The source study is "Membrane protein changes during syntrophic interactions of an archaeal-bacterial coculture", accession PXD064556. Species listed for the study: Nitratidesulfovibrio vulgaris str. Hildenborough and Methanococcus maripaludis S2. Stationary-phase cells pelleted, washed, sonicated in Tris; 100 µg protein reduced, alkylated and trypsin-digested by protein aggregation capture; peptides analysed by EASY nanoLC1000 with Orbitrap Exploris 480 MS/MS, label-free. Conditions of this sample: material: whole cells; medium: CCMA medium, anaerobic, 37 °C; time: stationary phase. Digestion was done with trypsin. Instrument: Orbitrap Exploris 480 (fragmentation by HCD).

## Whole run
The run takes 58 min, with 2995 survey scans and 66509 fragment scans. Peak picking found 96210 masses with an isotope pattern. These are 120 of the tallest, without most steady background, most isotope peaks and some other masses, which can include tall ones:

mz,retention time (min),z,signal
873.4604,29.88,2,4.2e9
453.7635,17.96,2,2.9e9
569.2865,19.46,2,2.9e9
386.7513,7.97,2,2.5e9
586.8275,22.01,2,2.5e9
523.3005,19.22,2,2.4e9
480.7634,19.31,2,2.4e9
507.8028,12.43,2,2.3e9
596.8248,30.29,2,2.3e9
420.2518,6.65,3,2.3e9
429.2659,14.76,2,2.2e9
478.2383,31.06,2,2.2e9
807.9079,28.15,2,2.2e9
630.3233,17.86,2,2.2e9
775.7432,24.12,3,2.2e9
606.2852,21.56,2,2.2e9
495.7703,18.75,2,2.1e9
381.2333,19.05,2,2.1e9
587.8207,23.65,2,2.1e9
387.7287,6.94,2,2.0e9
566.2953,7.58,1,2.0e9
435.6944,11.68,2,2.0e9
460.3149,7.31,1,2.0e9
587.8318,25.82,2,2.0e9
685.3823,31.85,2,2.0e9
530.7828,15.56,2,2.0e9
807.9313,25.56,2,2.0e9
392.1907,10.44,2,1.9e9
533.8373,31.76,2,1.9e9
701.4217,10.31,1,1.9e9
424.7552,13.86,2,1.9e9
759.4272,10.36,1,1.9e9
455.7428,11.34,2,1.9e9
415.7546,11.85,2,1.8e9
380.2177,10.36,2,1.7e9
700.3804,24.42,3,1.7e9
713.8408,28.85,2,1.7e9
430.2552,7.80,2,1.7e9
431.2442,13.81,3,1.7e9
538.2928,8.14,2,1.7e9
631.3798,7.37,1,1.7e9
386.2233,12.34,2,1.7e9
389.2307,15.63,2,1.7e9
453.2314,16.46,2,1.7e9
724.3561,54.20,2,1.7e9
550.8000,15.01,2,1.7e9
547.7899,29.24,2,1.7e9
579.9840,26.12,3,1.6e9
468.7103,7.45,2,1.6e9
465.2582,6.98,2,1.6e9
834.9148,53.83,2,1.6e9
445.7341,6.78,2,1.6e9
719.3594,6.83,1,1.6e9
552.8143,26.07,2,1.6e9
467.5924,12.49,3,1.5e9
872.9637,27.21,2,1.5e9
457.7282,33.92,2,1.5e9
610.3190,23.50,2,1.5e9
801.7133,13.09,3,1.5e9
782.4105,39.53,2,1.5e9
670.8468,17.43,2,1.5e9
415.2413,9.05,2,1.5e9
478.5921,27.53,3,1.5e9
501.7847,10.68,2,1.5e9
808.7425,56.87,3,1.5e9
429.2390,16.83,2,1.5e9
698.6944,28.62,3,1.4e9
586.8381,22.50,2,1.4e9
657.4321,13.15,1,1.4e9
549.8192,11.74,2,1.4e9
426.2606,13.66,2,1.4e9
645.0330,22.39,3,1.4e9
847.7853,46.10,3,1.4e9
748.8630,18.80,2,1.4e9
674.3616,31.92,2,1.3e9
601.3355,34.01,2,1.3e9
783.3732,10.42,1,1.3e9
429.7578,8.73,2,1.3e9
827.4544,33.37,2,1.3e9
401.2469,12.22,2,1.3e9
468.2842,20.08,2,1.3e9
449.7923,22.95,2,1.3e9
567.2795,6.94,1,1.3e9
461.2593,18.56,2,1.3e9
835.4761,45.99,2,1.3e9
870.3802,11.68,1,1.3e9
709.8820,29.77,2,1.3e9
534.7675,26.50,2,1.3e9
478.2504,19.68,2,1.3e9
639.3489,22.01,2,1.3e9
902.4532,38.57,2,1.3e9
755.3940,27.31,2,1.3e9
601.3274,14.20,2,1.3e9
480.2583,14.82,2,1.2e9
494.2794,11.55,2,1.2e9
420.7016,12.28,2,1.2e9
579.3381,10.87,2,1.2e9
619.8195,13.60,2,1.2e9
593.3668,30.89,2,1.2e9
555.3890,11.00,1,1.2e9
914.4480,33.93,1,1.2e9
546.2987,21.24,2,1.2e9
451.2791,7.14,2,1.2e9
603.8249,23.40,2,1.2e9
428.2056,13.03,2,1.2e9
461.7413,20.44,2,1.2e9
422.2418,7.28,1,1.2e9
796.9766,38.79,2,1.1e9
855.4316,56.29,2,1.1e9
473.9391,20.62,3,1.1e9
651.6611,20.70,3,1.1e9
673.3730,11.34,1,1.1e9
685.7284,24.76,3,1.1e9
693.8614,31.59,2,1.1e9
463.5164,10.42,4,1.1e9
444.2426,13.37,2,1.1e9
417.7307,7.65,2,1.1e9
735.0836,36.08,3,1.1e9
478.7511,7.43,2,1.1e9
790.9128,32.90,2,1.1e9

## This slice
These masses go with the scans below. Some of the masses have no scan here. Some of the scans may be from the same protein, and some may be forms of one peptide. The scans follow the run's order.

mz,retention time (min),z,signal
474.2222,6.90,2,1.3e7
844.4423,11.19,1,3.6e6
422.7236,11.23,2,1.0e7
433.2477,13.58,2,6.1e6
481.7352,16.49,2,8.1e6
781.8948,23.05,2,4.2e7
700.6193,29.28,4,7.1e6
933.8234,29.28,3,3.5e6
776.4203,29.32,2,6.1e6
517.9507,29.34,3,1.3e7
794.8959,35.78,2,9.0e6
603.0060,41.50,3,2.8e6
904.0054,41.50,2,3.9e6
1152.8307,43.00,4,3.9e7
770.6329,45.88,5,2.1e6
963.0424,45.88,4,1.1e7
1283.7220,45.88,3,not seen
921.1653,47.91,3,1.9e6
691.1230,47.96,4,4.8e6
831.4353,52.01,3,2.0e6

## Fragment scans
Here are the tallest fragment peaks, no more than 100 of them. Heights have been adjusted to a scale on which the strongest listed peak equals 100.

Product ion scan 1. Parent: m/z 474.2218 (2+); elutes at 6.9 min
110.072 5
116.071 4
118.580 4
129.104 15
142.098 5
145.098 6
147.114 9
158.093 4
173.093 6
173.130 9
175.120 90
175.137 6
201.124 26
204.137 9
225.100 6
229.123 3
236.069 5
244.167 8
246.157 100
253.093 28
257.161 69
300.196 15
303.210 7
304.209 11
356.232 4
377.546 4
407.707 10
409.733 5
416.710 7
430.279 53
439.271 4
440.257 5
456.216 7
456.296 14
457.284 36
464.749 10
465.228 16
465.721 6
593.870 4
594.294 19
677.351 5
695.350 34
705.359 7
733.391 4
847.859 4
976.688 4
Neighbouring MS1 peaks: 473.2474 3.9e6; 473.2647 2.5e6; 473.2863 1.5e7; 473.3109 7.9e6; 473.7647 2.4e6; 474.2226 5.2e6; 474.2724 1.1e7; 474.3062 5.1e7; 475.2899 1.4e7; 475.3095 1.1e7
Call: DHTYQQR (0.80)
Protein: CgeB family protein (DVU_1465, Q72C19, Nitratidesulfovibrio vulgaris), if the peptide is right
Interpreted peaks: 175.120 -> y(1) | 695.350 -> y(5) | 253.093 -> b(2) | 594.294 -> y(4) | 407.707 -> y(6)-H2O 2+ | 416.710 -> y(6) 2+ | 225.100 -> a(2) | 110.072 -> immonium H | 158.093 -> y(1)-NH3

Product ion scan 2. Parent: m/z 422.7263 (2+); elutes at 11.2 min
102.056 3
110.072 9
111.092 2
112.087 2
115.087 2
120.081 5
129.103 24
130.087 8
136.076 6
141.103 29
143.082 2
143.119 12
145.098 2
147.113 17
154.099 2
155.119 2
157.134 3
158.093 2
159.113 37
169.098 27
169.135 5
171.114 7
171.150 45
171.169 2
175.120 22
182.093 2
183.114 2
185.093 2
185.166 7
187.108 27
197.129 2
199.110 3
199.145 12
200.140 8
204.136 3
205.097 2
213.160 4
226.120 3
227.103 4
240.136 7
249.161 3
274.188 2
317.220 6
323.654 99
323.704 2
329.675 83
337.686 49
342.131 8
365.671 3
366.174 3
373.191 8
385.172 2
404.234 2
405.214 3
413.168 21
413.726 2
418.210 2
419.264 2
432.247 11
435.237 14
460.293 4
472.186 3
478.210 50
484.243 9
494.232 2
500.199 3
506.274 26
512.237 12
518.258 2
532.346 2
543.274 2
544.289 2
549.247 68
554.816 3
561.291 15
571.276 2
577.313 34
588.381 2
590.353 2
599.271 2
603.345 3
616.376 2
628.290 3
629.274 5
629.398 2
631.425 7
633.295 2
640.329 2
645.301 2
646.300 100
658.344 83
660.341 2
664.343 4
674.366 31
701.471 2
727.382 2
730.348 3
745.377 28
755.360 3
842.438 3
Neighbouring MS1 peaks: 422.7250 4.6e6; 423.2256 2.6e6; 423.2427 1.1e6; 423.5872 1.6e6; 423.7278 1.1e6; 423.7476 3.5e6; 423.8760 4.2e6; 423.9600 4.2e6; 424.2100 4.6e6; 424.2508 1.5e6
Call: VSPEDAVK (0.99)
Protein: CgeB family protein (DVU_1465, Q72C19, Nitratidesulfovibrio vulgaris)
Interpreted peaks: 658.344 -> y(6) | 329.675 -> y(6) 2+ | 159.113 -> a(2) | 745.377 -> y(7) | 187.108 -> b(2) | 169.098 -> b(2)-H2O | 129.103 -> y(1)-H2O | 413.168 -> int PEDA | 147.113 -> y(1) | 561.291 -> y(5) | 512.237 -> int PEDAV | 432.247 -> y(4) | 342.131 -> int PED | 373.191 -> y(7) 2+ | 130.087 -> y(1)-NH3 | 317.220 -> y(3) | 102.056 -> immonium E | 640.329 -> y(6)-H2O | 599.271 -> b(6) | 571.276 -> a(6) | 543.274 -> y(5)-H2O
Probable second peptide in the scan: VAPAAPYR (2+, m/z 422.74): 171.114 -> b(2) | 175.120 -> y(1) | 435.237 -> y(3) | 506.274 -> y(4) | 577.313 -> y(5) | 674.366 -> y(6)

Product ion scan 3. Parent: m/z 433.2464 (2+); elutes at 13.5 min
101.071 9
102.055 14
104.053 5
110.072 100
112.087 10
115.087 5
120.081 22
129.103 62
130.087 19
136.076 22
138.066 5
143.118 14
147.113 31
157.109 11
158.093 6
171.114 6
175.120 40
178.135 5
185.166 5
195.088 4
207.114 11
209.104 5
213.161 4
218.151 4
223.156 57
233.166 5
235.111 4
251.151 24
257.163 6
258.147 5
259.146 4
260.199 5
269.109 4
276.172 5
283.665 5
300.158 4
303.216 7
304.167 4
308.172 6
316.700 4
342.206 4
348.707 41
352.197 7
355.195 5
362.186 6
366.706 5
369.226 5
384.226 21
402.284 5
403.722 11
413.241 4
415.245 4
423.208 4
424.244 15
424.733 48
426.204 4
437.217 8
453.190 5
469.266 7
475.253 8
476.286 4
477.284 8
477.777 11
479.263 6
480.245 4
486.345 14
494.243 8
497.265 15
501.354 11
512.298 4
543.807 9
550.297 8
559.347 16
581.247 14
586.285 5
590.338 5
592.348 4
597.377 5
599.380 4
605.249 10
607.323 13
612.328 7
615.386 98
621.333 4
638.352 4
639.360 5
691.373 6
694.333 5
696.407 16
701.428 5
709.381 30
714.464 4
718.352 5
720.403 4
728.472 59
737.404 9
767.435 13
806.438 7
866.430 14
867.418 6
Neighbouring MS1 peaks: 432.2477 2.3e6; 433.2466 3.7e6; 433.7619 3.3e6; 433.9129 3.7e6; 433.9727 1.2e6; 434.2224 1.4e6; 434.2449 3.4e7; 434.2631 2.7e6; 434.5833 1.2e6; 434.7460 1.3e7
Call: RPGWPPR (0.85)
Protein: CgeB family protein (DVU_1465, Q72C19, Nitratidesulfovibrio vulgaris)
Interpreted peaks: 424.733 -> precursor-NH3 2+ | 175.120 -> y(1) | 709.381 -> y(6) | 424.244 -> precursor-H2O 2+ | 497.265 -> b(4) | 157.109 -> y(1)-H2O | 112.087 -> immonium R-NH3 | 612.328 -> y(5) | 352.197 -> y(3)-NH3 | 469.266 -> a(4) | 158.093 -> y(1)-NH3 | 691.373 -> b(6) | 369.226 -> y(3) | 355.195 -> y(6) 2+
Probable second peptide in the scan: HIEVIVR (2+, m/z 433.27): 251.151 -> b(2) | 479.263 -> b(4) | 486.345 -> y(4) | 592.348 -> b(5) | 615.386 -> y(5) | 728.472 -> y(6)

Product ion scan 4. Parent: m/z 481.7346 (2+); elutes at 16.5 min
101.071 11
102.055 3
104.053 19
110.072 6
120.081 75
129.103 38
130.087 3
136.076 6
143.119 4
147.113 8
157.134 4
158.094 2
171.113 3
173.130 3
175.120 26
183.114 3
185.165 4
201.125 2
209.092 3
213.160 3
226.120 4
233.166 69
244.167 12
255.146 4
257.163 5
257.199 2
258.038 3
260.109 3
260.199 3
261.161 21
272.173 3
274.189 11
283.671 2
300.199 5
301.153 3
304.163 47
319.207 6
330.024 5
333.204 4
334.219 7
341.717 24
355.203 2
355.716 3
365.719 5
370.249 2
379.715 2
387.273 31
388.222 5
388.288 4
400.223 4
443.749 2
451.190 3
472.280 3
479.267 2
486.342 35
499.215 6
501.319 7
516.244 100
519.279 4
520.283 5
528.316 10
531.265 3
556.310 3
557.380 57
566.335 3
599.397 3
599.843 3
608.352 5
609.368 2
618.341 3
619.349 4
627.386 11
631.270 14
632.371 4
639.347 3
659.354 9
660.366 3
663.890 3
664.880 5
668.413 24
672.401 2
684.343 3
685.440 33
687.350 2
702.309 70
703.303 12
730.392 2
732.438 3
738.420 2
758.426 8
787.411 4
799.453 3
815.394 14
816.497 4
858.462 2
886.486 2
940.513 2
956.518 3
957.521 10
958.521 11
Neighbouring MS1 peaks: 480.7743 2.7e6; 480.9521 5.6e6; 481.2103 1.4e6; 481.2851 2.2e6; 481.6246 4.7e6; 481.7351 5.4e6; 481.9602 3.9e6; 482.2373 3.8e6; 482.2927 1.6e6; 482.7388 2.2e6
Call: FLADPDER (0.99)
Protein: CgeB family protein (DVU_1465, Q72C19, Nitratidesulfovibrio vulgaris)
Interpreted peaks: 516.244 -> y(4) | 120.081 -> immonium F | 702.309 -> y(6) | 233.166 -> a(2) | 304.163 -> y(2) | 175.120 -> y(1) | 261.161 -> b(2) | 815.394 -> y(7) | 631.270 -> y(5) | 499.215 -> y(4)-NH3 | 102.055 -> immonium E | 158.094 -> y(1)-NH3

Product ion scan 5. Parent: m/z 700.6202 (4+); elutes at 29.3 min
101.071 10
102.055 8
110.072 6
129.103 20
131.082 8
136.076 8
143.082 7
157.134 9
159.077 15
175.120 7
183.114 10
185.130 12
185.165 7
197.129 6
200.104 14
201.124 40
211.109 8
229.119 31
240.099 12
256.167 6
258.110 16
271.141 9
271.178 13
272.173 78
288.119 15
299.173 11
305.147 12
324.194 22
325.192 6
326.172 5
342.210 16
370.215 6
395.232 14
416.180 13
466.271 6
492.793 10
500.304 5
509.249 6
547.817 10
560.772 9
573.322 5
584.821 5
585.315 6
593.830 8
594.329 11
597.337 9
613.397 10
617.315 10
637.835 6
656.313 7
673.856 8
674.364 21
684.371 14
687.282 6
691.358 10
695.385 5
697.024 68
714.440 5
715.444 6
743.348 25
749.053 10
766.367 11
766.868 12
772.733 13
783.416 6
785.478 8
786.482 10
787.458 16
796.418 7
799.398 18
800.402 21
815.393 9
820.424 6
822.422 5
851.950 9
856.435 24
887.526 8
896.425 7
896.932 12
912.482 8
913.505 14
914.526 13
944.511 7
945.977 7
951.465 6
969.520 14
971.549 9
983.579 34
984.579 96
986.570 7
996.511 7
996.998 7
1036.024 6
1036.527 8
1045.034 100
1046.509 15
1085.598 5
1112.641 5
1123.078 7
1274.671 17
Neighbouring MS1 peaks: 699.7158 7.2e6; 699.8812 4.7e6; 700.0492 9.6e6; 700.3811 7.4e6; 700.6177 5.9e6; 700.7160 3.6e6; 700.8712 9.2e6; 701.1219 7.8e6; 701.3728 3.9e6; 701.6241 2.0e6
Call: EVLAAAGVPTGMHYKPAHLLSFYGGGR (0.99)
Protein: Aminotransferase, DegT/DnrJ/EryC1/StrS family (DVU_0075, Q72FY8, Nitratidesulfovibrio vulgaris)
Interpreted peaks: 1045.034 -> y(19) 2+ | 697.024 -> y(19) 3+ | 201.124 -> a(2) | 229.119 -> b(2) | 743.348 -> y(7) | 856.435 -> y(8) | 324.194 -> b(3)-H2O | 1274.671 -> y(12) | 969.520 -> y(9) | 200.104 -> int AAG | 395.232 -> b(4)-H2O | 772.733 -> y(22) 3+ | 299.173 -> int AAGV | 594.329 -> b(7)-H2O | 749.053 -> y(21) 3+ | 851.950 -> y(15) 2+ | 271.141 -> int AAAG | 1036.527 -> y(19)-NH3 2+ | 136.076 -> immonium Y | 211.109 -> b(2)-H2O | 102.055 -> a(1) | 1123.078 -> y(21) 2+ | 175.120 -> y(1) | 656.313 -> y(6) | 796.418 -> y(23) 3+ | 945.977 -> y(17) 2+ | 996.511 -> y(18) 2+ | 110.072 -> immonium H | 256.167 -> int LAA | 783.416 -> y(14) 2+ | 466.271 -> b(5)-H2O | 509.249 -> y(5) | 637.835 -> y(12) 2+ | 1036.024 -> y(19)-H2O 2+
Probable second peptide in the scan: MRIVITAQGNTLDSPLDPR (3+, m/z 699.71): 272.173 -> y(2) | 500.304 -> b(4) | 597.337 -> y(5) | 684.371 -> y(6) | 714.440 -> b(6) | 785.478 -> b(7) | 799.398 -> y(7) | 912.482 -> y(8)

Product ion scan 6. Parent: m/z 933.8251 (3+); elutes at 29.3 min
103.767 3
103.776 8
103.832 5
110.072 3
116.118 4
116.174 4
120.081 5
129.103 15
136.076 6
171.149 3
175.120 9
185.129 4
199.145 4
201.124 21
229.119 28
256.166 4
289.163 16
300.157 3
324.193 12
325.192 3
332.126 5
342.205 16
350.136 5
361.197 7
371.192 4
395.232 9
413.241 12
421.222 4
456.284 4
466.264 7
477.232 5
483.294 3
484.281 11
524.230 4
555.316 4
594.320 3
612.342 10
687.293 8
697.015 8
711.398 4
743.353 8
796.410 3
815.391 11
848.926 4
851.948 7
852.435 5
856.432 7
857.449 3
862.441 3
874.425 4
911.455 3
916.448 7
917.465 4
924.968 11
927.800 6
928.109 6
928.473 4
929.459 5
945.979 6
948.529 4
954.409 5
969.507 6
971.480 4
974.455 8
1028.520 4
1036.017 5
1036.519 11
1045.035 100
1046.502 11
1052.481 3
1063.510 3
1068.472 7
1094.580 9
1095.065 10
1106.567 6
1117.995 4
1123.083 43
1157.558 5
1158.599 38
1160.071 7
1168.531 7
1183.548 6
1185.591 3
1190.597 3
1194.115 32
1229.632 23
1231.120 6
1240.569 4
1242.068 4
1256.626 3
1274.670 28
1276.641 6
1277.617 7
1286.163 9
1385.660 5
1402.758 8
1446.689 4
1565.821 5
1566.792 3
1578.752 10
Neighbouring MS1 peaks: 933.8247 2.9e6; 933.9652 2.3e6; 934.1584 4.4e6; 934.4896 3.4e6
The same neutral mass as scan 5, in a different charge state and at about the same time. Recurring here: that scan's y(7), y(8), y(9), y(12), y(15) 2+, y(17) 2+, y(19) 2+ and y(21) 2+.
Call: EVLAAAGVPTGMHYKPAHLLSFYGGGR (0.99)
Protein: Aminotransferase, DegT/DnrJ/EryC1/StrS family (DVU_0075, Q72FY8, Nitratidesulfovibrio vulgaris)
Interpreted peaks: 1045.035 -> y(19) 2+ | 1123.083 -> y(21) 2+ | 1158.599 -> y(22) 2+ | 1194.115 -> y(23) 2+ | 229.119 -> b(2) | 1274.670 -> y(12) | 1229.632 -> y(24) 2+ | 201.124 -> a(2) | 289.163 -> y(3) | 342.205 -> b(3) | 324.193 -> b(3)-H2O | 413.241 -> b(4) | 1036.519 -> y(19)-NH3 2+ | 484.281 -> b(5) | 612.342 -> b(7) | 395.232 -> b(4)-H2O | 1286.163 -> y(25) 2+ | 1094.580 -> y(20) 2+ | 175.120 -> y(1) | 743.353 -> y(7) | 687.293 -> int PTGMHY | 1402.758 -> y(13) | 466.264 -> b(5)-H2O | 851.948 -> y(15) 2+ | 856.432 -> y(8) | 969.507 -> y(9) | 1106.567 -> y(10) | 927.800 -> precursor-H2O 3+ | 945.979 -> y(17) 2+ | 136.076 -> immonium Y | 1565.821 -> y(14) | 1036.017 -> y(19)-H2O 2+ | 120.081 -> immonium F | 524.230 -> int PTGMH | 711.398 -> b(8) | 917.465 -> y(16) 2+ | 256.166 -> int LAA | 948.529 -> b(11)-H2O | 555.316 -> b(6) | 456.284 -> a(5) | 185.129 -> int LA | 594.320 -> b(7)-H2O | 110.072 -> immonium H | 1185.591 -> y(23)-NH3 2+

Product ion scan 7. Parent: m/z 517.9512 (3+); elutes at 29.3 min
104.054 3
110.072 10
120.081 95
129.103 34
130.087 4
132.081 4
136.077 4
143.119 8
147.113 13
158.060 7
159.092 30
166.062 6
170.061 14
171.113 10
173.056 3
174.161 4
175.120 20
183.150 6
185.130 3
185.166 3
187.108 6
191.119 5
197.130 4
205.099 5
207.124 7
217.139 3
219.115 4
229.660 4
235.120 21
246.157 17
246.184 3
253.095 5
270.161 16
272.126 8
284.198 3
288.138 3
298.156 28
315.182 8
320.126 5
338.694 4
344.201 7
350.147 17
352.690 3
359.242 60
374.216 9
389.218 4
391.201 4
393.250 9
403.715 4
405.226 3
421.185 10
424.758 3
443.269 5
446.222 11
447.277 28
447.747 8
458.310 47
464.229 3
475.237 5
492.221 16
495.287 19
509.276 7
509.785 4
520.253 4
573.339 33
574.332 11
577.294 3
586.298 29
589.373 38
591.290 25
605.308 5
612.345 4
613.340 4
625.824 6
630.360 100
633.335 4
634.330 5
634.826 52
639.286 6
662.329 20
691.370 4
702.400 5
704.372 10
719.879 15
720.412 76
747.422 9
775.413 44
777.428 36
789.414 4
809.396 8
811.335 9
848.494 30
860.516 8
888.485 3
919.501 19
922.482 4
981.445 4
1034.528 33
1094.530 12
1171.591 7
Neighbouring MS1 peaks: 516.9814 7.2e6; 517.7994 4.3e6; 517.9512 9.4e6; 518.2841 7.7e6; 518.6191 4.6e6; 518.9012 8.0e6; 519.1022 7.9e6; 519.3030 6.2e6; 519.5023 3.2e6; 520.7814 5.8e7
Call: LGLPHDAAFGDVIAR (0.99)
Protein: CgeB family protein (DVU_1465, Q72C19, Nitratidesulfovibrio vulgaris)
Interpreted peaks: 630.360 -> y(6) | 120.081 -> immonium F | 359.242 -> y(3) | 634.826 -> y(12) 2+ | 458.310 -> y(4) | 775.413 -> b(8) | 777.428 -> y(7) | 573.339 -> y(5) | 1034.528 -> y(10) | 586.298 -> y(11) 2+ | 235.120 -> int PH | 175.120 -> y(1) | 919.501 -> y(9) | 350.147 -> int PHD | 246.157 -> y(2) | 492.221 -> int PHDAA | 719.879 -> y(14) 2+ | 1094.530 -> b(11) | 704.372 -> b(7) | 110.072 -> immonium H | 171.113 -> b(2) | 421.185 -> int PHDA | 747.422 -> a(8) | 143.119 -> a(2) | 272.126 -> int GDV | 207.124 -> int PH-CO | 1171.591 -> y(11) | 639.286 -> int PHDAAF | 625.824 -> y(12)-H2O 2+ | 320.126 -> int FGD | 205.099 -> int FG | 253.095 -> int HD | 191.119 -> int AF-CO | 922.482 -> b(9) | 389.218 -> y(7) 2+ | 633.335 -> b(6) | 691.370 -> y(13) 2+ | 219.115 -> int AF | 612.345 -> y(6)-H2O | 229.660 -> y(4) 2+ | 577.294 -> y(11)-H2O 2+ | 284.198 -> b(3) | 405.226 -> int GLPH | 352.690 -> b(7) 2+ | 185.130 -> int IA | 173.056 -> int GD

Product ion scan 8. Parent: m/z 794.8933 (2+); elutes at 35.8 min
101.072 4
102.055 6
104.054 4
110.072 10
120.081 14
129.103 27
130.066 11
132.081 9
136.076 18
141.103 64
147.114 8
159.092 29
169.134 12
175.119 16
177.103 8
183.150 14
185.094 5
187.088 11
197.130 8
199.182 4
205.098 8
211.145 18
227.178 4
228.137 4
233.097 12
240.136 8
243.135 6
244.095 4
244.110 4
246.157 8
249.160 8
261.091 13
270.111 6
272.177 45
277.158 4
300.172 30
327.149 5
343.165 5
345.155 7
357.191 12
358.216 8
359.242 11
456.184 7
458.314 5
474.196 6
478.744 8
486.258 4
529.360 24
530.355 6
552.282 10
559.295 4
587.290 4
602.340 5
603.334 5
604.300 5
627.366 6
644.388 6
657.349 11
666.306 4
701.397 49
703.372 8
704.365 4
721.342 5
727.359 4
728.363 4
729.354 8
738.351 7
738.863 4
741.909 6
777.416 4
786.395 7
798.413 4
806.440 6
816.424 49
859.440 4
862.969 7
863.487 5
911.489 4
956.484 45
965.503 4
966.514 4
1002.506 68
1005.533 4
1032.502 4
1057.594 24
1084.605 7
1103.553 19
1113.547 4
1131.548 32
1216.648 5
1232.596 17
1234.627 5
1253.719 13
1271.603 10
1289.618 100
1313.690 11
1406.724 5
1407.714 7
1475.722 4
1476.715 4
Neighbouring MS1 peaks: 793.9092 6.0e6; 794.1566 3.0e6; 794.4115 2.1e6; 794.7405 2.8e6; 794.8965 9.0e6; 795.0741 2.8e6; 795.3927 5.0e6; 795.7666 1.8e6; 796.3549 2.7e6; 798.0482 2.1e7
Call: IWGTEWDGDAVLAR (0.99)
Protein: CgeB family protein (DVU_1465, Q72C19, Nitratidesulfovibrio vulgaris)
Interpreted peaks: 1289.618 -> y(12) | 1002.506 -> y(9) | 816.424 -> y(8) | 701.397 -> y(7) | 272.177 -> a(2) | 1131.548 -> y(10) | 300.172 -> b(2) | 159.092 -> immonium W | 1232.596 -> y(11) | 175.119 -> y(1) | 357.191 -> b(3) | 359.242 -> y(3) | 1271.603 -> y(12)-H2O | 246.157 -> y(2) | 729.354 -> y(13)-H2O 2+ | 738.351 -> y(13) 2+ | 345.155 -> int WGT | 102.055 -> immonium E | 458.314 -> y(4) | 327.149 -> int WGT-H2O | 343.165 -> int GDAV | 1113.547 -> y(10)-H2O | 244.095 -> int GDA | 587.290 -> b(5) | 244.110 -> int WG | 798.413 -> y(8)-H2O

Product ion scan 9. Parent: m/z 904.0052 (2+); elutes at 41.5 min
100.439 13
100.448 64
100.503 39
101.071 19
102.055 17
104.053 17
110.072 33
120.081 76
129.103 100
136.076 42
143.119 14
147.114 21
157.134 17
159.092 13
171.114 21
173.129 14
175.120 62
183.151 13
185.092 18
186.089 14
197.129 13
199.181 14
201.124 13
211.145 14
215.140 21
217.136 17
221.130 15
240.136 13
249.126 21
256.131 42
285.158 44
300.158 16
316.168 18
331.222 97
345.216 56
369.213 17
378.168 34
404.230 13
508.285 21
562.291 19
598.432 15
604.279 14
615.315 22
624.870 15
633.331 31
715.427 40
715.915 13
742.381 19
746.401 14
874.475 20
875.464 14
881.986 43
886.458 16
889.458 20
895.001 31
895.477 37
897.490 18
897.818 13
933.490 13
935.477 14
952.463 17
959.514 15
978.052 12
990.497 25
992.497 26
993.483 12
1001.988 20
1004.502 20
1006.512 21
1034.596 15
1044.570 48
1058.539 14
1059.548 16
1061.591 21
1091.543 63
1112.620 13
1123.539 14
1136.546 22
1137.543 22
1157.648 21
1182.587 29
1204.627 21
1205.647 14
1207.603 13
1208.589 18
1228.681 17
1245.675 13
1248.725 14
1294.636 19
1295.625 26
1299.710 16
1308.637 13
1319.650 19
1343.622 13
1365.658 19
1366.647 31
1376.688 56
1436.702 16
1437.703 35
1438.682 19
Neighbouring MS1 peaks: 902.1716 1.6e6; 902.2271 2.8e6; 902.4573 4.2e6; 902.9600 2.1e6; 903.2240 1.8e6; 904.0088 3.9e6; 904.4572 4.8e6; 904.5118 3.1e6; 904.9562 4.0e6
Call: TFELAAIGAFQLVDRR (0.99)
Protein: CgeB family protein (DVU_1465, Q72C19, Nitratidesulfovibrio vulgaris)
Interpreted peaks: 331.222 -> y(2) | 120.081 -> immonium F | 175.120 -> y(1) | 1044.570 -> y(9)-NH3 | 715.427 -> y(13) 2+ | 895.477 -> precursor-NH3 2+ | 378.168 -> b(3) | 895.001 -> precursor-H2O 2+ | 633.331 -> b(6) | 615.315 -> b(6)-H2O | 1157.648 -> y(10)-NH3 | 249.126 -> b(2) | 1061.591 -> y(9) | 874.475 -> b(9) | 101.071 -> immonium Q | 562.291 -> b(5) | 1228.681 -> y(11)-NH3 | 102.055 -> immonium E | 1299.710 -> y(12)-NH3 | 221.130 -> a(2) | 1245.675 -> b(12)-NH3
Probable second peptide in the scan: IGNFGDITTFSFYPTK (2+, m/z 904.45): 147.114 -> y(1) | 171.114 -> b(2) | 285.158 -> b(3) | 345.216 -> y(3) | 604.279 -> b(6) | 742.381 -> y(6) | 990.497 -> y(8) | 1091.543 -> y(9) | 1204.627 -> y(10) | 1376.688 -> y(12)

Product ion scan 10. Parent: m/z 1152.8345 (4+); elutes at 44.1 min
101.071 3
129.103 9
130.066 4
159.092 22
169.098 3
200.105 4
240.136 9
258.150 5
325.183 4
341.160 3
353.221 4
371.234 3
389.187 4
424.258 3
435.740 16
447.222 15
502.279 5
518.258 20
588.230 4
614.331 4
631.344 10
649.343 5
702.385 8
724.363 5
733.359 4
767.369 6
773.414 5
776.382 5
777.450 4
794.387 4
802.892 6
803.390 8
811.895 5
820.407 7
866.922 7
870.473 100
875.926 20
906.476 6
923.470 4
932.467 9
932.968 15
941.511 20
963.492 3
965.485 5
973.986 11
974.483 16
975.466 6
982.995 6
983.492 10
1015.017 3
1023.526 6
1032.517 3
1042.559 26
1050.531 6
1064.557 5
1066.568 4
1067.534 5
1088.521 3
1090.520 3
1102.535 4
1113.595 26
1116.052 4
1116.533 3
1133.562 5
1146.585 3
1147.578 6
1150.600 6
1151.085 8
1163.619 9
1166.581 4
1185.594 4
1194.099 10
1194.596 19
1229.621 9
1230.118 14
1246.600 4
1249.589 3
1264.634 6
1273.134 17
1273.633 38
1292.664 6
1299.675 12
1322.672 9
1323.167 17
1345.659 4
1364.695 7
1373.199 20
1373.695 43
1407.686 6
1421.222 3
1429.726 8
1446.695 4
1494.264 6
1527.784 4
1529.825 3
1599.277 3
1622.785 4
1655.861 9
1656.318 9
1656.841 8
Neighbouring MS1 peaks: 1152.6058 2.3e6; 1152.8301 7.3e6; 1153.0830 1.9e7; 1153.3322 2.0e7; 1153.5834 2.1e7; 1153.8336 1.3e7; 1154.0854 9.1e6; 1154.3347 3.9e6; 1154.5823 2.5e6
Call: unknown

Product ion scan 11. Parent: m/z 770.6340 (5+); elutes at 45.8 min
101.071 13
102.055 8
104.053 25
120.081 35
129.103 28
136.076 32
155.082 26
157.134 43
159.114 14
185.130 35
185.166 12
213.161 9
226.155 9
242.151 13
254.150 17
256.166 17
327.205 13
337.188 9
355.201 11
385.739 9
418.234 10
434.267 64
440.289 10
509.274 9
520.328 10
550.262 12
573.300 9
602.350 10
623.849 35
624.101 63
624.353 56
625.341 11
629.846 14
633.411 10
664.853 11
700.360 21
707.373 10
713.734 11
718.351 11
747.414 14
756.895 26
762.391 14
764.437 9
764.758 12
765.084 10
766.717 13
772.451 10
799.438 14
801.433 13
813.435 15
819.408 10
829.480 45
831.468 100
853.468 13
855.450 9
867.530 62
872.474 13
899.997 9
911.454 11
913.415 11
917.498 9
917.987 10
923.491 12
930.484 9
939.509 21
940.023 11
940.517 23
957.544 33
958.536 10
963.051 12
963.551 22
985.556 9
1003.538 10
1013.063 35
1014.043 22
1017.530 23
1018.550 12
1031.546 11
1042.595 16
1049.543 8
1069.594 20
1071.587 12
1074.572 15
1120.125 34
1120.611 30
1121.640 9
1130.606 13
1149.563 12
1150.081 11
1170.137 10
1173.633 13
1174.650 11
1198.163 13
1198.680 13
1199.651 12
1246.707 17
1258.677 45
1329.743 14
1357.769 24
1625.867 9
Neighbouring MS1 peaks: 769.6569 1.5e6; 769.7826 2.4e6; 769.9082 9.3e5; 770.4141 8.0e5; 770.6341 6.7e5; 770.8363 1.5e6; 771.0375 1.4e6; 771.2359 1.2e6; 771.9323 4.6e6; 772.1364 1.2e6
Call: ALAAIYREELAGVPGVTLFATRPEDDIIPHIFVVR (0.99)
Protein: Aminotransferase, DegT/DnrJ/EryC1/StrS family (DVU_0075, Q72FY8, Nitratidesulfovibrio vulgaris)
Interpreted peaks: 831.468 -> y(22) 3+ | 434.267 -> y(7) 2+ | 867.530 -> y(7) | 1258.677 -> b(12) | 157.134 -> a(2) | 1013.063 -> y(17) 2+ | 120.081 -> immonium F | 185.130 -> b(2) | 1120.125 -> y(19) 2+ | 136.076 -> immonium Y | 1357.769 -> b(13) | 1017.530 -> b(9) | 939.509 -> y(16) 2+ | 1069.594 -> y(18) 2+ | 1246.707 -> y(22) 2+ | 254.150 -> int GVP | 256.166 -> b(3) | 629.846 -> b(12) 2+ | 747.414 -> b(15)-H2O 2+ | 242.151 -> int LAG | 1130.606 -> b(10) | 1198.163 -> y(21) 2+ | 1198.680 -> y(32) 3+ | 853.468 -> y(14) 2+ | 327.205 -> b(4) | 355.201 -> int PGVT | 440.289 -> b(5) | 633.411 -> y(5) | 520.328 -> y(4) | 509.274 -> b(9) 2+ | 385.739 -> y(6) 2+ | 102.055 -> immonium E

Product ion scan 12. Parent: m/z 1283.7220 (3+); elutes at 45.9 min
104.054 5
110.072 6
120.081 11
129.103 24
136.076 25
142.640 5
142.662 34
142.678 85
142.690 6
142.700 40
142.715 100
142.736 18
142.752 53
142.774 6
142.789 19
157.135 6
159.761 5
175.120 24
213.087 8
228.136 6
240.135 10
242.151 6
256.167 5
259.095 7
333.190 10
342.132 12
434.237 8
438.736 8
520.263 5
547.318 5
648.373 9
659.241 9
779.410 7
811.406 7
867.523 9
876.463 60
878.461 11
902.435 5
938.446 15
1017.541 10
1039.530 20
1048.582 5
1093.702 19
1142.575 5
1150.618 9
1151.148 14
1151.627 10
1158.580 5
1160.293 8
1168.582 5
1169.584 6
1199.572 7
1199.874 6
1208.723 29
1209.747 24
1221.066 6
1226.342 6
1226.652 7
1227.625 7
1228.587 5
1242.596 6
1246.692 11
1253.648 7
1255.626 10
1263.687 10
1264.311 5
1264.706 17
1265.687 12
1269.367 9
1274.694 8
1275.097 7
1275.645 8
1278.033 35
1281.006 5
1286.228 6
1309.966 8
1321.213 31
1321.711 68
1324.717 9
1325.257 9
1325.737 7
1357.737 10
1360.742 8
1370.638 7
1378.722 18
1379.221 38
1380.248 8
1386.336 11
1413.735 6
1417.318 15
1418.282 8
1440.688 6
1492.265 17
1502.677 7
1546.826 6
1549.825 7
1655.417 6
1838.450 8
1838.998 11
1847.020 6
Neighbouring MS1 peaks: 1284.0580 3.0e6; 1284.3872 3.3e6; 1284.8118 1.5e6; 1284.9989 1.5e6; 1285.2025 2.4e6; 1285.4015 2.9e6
Same neutral mass as scan 11, in a different charge state and at about the same time. Shared peaks include that scan's b(3), b(9), y(7) and y(22) 2+.
Call: ALAAIYREELAGVPGVTLFATRPEDDIIPHIFVVR (0.90)
Protein: Aminotransferase, DegT/DnrJ/EryC1/StrS family (DVU_0075, Q72FY8, Nitratidesulfovibrio vulgaris)
Interpreted peaks: 1321.711 -> b(25) 2+ iso1 | 1379.221 -> b(26) 2+ iso1 | 1278.033 -> precursor-NH3 3+ | 1321.213 -> b(25) 2+ | 1208.723 -> y(10) | 136.076 -> immonium Y | 175.120 -> y(1) | 1093.702 -> y(9) | 1378.722 -> b(26) 2+ | 120.081 -> immonium F | 1246.692 -> y(22) 2+ | 1357.737 -> b(13) | 1017.541 -> b(9) | 1263.687 -> b(24) 2+ | 867.523 -> y(7) | 1324.717 -> y(24) 2+ | 1549.825 -> y(13) | 110.072 -> immonium H | 157.135 -> a(2) | 256.167 -> b(3)

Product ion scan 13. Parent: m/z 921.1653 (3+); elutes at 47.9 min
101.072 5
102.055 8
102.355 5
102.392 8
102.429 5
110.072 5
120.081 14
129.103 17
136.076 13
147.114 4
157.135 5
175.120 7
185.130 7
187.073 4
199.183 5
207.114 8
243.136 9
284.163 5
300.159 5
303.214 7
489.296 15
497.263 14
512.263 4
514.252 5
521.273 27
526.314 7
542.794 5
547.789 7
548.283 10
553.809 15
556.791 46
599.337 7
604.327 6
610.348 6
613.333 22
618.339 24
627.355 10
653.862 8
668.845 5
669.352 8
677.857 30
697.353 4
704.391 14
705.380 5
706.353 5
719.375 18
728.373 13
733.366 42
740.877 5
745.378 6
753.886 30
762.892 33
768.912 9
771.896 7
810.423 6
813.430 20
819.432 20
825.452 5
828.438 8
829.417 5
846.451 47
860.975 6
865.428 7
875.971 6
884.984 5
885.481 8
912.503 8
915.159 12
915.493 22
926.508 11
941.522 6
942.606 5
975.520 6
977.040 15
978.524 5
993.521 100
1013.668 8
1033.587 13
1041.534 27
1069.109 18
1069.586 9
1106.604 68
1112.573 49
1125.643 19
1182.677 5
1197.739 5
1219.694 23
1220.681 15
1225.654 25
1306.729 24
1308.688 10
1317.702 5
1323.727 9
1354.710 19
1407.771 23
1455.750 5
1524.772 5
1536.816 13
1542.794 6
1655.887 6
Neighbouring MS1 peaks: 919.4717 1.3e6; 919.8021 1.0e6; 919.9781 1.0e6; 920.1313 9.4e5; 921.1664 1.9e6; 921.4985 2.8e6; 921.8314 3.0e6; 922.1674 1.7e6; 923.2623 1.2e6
Call: LRQQTGELDALETSLLFLDEWRK (0.99)
Protein: CgeB family protein (DVU_1465, Q72C19, Nitratidesulfovibrio vulgaris)
Interpreted peaks: 993.521 -> y(7) | 1106.604 -> y(8) | 1112.573 -> b(10) | 846.451 -> y(6) | 556.791 -> b(10) 2+ | 733.366 -> y(5) | 762.892 -> b(14)-H2O 2+ | 677.857 -> b(12) 2+ | 1041.534 -> b(9) | 521.273 -> b(9) 2+ | 1225.654 -> b(11) | 1306.729 -> y(10) | 618.339 -> y(4) | 1407.771 -> y(11) | 1219.694 -> y(9) | 613.333 -> b(11) 2+ | 915.493 -> precursor-NH3 3+ | 813.430 -> b(7) | 819.432 -> b(15)-H2O 2+ | 1354.710 -> b(12) | 719.375 -> b(13)-H2O 2+ | 129.103 -> y(1)-H2O | 553.809 -> y(8) 2+ | 489.296 -> y(3) | 704.391 -> y(11) 2+ | 120.081 -> immonium F | 497.263 -> y(7) 2+ | 728.373 -> b(13) 2+ | 1536.816 -> y(12) | 915.159 -> precursor-H2O 3+ | 926.508 -> b(8) | 548.283 -> b(10)-NH3 2+ | 627.355 -> b(5) | 243.136 -> int EL | 768.912 -> y(12) 2+ | 653.862 -> y(10) 2+ | 669.352 -> b(12)-NH3 2+ | 102.055 -> immonium E | 885.481 -> b(16) 2+ iso1 | 828.438 -> b(15) 2+ | 185.130 -> int AL | 303.214 -> y(2) | 526.314 -> b(4) | 547.789 -> b(10)-H2O 2+ | 771.896 -> b(14) 2+ | 975.520 -> y(7)-H2O | 1542.794 -> b(14) | 875.971 -> b(16)-H2O 2+ | 604.327 -> b(11)-H2O 2+ | 1655.887 -> b(15) | 610.348 -> y(9) 2+ | 860.975 -> y(14) 2+ | 1524.772 -> b(14)-H2O | 1455.750 -> b(13) | 668.845 -> b(12)-H2O 2+ | 101.072 -> immonium Q | 157.135 -> int AL-CO | 300.159 -> int GEL | 884.984 -> b(16) 2+ | 825.452 -> y(13) 2+ | 829.417 -> y(6)-NH3 | 187.073 -> int GE | 512.263 -> b(9)-H2O 2+ | 147.114 -> y(1)

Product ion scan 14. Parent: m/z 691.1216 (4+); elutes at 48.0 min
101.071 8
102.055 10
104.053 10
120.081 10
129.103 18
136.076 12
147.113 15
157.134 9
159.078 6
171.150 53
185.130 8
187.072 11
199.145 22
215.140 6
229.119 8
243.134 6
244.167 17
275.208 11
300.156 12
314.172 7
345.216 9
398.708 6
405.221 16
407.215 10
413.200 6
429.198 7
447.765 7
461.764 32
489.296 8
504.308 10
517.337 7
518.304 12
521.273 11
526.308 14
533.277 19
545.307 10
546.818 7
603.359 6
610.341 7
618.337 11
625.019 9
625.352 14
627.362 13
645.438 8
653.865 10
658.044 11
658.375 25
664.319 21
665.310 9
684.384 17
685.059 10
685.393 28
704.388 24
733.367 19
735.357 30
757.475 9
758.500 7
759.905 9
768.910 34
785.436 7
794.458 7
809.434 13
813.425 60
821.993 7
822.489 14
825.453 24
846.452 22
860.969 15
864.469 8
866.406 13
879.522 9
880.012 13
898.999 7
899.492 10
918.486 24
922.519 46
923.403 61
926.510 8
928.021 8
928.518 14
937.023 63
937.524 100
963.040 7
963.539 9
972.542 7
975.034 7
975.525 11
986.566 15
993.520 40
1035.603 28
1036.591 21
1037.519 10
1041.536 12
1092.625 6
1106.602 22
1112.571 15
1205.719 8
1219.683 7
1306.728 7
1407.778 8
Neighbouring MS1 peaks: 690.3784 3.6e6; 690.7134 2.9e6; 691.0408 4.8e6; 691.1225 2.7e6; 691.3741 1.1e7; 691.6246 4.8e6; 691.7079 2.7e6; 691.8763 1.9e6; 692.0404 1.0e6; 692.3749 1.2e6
Same neutral mass as scan 13, in a different charge state and at about the same time. The peaks in common include that scan's y(9) 2+, y(10), y(10) 2+, y(11), y(11) 2+, y(12) 2+, y(13) 2+ and y(14) 2+.
Call: LRQQTGELDALETSLLFLDEWRK (0.99)
Protein: CgeB family protein (DVU_1465, Q72C19, Nitratidesulfovibrio vulgaris)
Interpreted peaks: 813.425 -> b(7) | 993.520 -> y(7) | 768.910 -> y(12) 2+ | 825.453 -> y(13) 2+ | 704.388 -> y(11) 2+ | 918.486 -> y(15) 2+ | 1106.602 -> y(8) | 846.452 -> y(6) | 733.367 -> y(5) | 129.103 -> y(1)-H2O | 684.384 -> b(6) | 1112.571 -> b(10) | 147.113 -> y(1) | 860.969 -> y(14) 2+ | 526.308 -> b(4) | 627.362 -> b(5) | 300.156 -> int GEL | 1041.536 -> b(9) | 618.337 -> y(4) | 521.273 -> b(9) 2+ | 407.215 -> b(7) 2+ | 120.081 -> immonium F | 102.055 -> immonium E | 653.865 -> y(10) 2+ | 759.905 -> y(12)-H2O 2+ | 101.071 -> immonium Q | 1407.778 -> y(11) | 489.296 -> y(3) | 926.510 -> b(8) | 1219.683 -> y(9) | 975.034 -> y(16) 2+ | 1306.728 -> y(10) | 785.436 -> a(7) | 314.172 -> int ALE | 610.341 -> y(9) 2+ | 429.198 -> int ELDA | 398.708 -> b(7)-NH3 2+
Probable second peptide in the scan: LPVIHYAQLLGMAMGMTPK (3+, m/z 691.04): 244.167 -> y(2) | 345.216 -> y(3) | 533.277 -> y(5) | 664.319 -> y(6) | 735.357 -> y(7) | 794.458 -> b(7) | 922.519 -> b(8) | 1035.603 -> b(9)

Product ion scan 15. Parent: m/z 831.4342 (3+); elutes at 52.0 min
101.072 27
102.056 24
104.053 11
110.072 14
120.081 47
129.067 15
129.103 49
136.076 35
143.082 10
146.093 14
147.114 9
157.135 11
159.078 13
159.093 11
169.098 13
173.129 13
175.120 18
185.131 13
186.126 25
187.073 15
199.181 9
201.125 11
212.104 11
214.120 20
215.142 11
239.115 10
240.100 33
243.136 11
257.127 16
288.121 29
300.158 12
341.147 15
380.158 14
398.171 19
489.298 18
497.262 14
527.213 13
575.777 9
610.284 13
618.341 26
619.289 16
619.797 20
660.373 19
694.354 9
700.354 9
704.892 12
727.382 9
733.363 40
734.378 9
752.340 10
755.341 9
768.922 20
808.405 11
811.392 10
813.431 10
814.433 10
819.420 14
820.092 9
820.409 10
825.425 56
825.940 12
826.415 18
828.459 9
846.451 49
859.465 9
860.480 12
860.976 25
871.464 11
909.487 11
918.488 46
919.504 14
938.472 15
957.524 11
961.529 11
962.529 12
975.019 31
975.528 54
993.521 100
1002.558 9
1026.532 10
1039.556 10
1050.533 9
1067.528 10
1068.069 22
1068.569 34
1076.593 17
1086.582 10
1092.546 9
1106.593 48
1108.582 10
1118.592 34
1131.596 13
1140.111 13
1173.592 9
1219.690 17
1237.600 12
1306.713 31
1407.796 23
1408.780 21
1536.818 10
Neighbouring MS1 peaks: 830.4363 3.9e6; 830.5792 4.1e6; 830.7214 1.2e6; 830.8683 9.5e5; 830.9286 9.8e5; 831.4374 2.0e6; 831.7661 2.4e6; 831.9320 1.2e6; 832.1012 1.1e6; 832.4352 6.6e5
Compared with scan 14, this peptide measures about 269.18 Da lighter. The peaks in common include scan 14's y(8), y(9), y(10), y(11), y(12) 2+, y(14) 2+, y(15) 2+ and y(16) 2+. Moved by the same mass: scan 14's b(4) to 257.127 (b(2) here).
Call: QQTGELDALETSLLFLDEWRK (0.99)
Protein: CgeB family protein (DVU_1465, Q72C19, Nitratidesulfovibrio vulgaris)
Interpreted peaks: 993.521 -> y(7) | 825.425 -> precursor-H2O 3+ | 975.528 -> y(7)-H2O | 129.103 -> y(1)-H2O | 846.451 -> y(6) | 1106.593 -> y(8) | 120.081 -> immonium F | 918.488 -> y(15) 2+ | 733.363 -> y(5) | 1118.592 -> y(19) 2+ | 1068.569 -> y(18) 2+ iso1 | 240.100 -> b(2)-NH3 | 1306.713 -> y(10) | 975.019 -> y(16) 2+ | 288.121 -> int TGE | 101.072 -> a(1) | 618.341 -> y(4) | 860.976 -> y(14) 2+ | 102.056 -> immonium E | 1407.796 -> y(11) | 1068.069 -> y(18) 2+ | 768.922 -> y(12) 2+ | 398.171 -> b(4)-NH3 | 489.298 -> y(3) | 1219.690 -> y(9) | 257.127 -> b(2) | 938.472 -> b(9)-H2O | 341.147 -> b(3)-NH3 | 187.073 -> int GE | 497.262 -> y(7) 2+ | 159.078 -> int TG | 527.213 -> b(5)-NH3 | 185.131 -> int AL | 173.129 -> int SL-CO | 300.158 -> int GEL | 201.125 -> int SL | 243.136 -> int EL | 159.093 -> immonium W | 215.142 -> int EL-CO | 157.135 -> int AL-CO | 909.487 -> y(15)-H2O 2+ | 1067.528 -> b(10)-H2O | 1039.556 -> y(17) 2+ | 1536.818 -> y(12) | 239.115 -> b(2)-H2O | 1173.592 -> b(20) 2+ | 147.114 -> y(1) | 755.341 -> b(7)-NH3

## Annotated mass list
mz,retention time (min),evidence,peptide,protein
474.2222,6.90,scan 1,DHTYQQR (uncertain),"CgeB family protein (Q72C19), if the peptide is right"
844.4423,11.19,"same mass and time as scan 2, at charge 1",VSPEDAVK,CgeB family protein (Q72C19)
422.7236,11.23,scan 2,VSPEDAVK,CgeB family protein (Q72C19)
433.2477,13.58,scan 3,RPGWPPR,CgeB family protein (Q72C19)
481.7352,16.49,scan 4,FLADPDER,CgeB family protein (Q72C19)
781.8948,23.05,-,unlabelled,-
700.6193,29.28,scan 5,EVLAAAGVPTGMHYKPAHLLSFYGGGR,"Aminotransferase, DegT/DnrJ/EryC1/StrS family (Q72FY8)"
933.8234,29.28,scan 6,EVLAAAGVPTGMHYKPAHLLSFYGGGR,"Aminotransferase, DegT/DnrJ/EryC1/StrS family (Q72FY8)"
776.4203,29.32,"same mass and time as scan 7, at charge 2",LGLPHDAAFGDVIAR,CgeB family protein (Q72C19)
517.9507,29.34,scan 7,LGLPHDAAFGDVIAR,CgeB family protein (Q72C19)
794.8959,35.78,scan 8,IWGTEWDGDAVLAR,CgeB family protein (Q72C19)
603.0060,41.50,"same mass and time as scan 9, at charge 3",TFELAAIGAFQLVDRR,CgeB family protein (Q72C19)
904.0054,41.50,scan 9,TFELAAIGAFQLVDRR,CgeB family protein (Q72C19)
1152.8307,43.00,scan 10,unlabelled,-
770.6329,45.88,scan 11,ALAAIYREELAGVPGVTLFATRPEDDIIPHIFVVR,"Aminotransferase, DegT/DnrJ/EryC1/StrS family (Q72FY8)"
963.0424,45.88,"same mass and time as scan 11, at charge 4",ALAAIYREELAGVPGVTLFATRPEDDIIPHIFVVR,"Aminotransferase, DegT/DnrJ/EryC1/StrS family (Q72FY8)"
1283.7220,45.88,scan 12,ALAAIYREELAGVPGVTLFATRPEDDIIPHIFVVR,"Aminotransferase, DegT/DnrJ/EryC1/StrS family (Q72FY8)"
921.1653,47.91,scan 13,LRQQTGELDALETSLLFLDEWRK,CgeB family protein (Q72C19)
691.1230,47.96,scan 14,LRQQTGELDALETSLLFLDEWRK,CgeB family protein (Q72C19)
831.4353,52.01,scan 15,QQTGELDALETSLLFLDEWRK,CgeB family protein (Q72C19)

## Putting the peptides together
- Scans 2, 3, 4, 7, 8, 9, 13, 14 and 15: 8 peptides of CgeB family protein (DVU_1465, Q72C19, Nitratidesulfovibrio vulgaris). These scans cover residues 138-151, 160-167, 198-213, 241-248, 280-286 and 311-348 of its 354 residues. Scan 1 may belong here too.
- Scans 5, 6, 11 and 12: 2 peptides of Aminotransferase, DegT/DnrJ/EryC1/StrS family (DVU_0075, Q72FY8, Nitratidesulfovibrio vulgaris). These scans cover residues 266-300 and 311-337 of its 377 residues.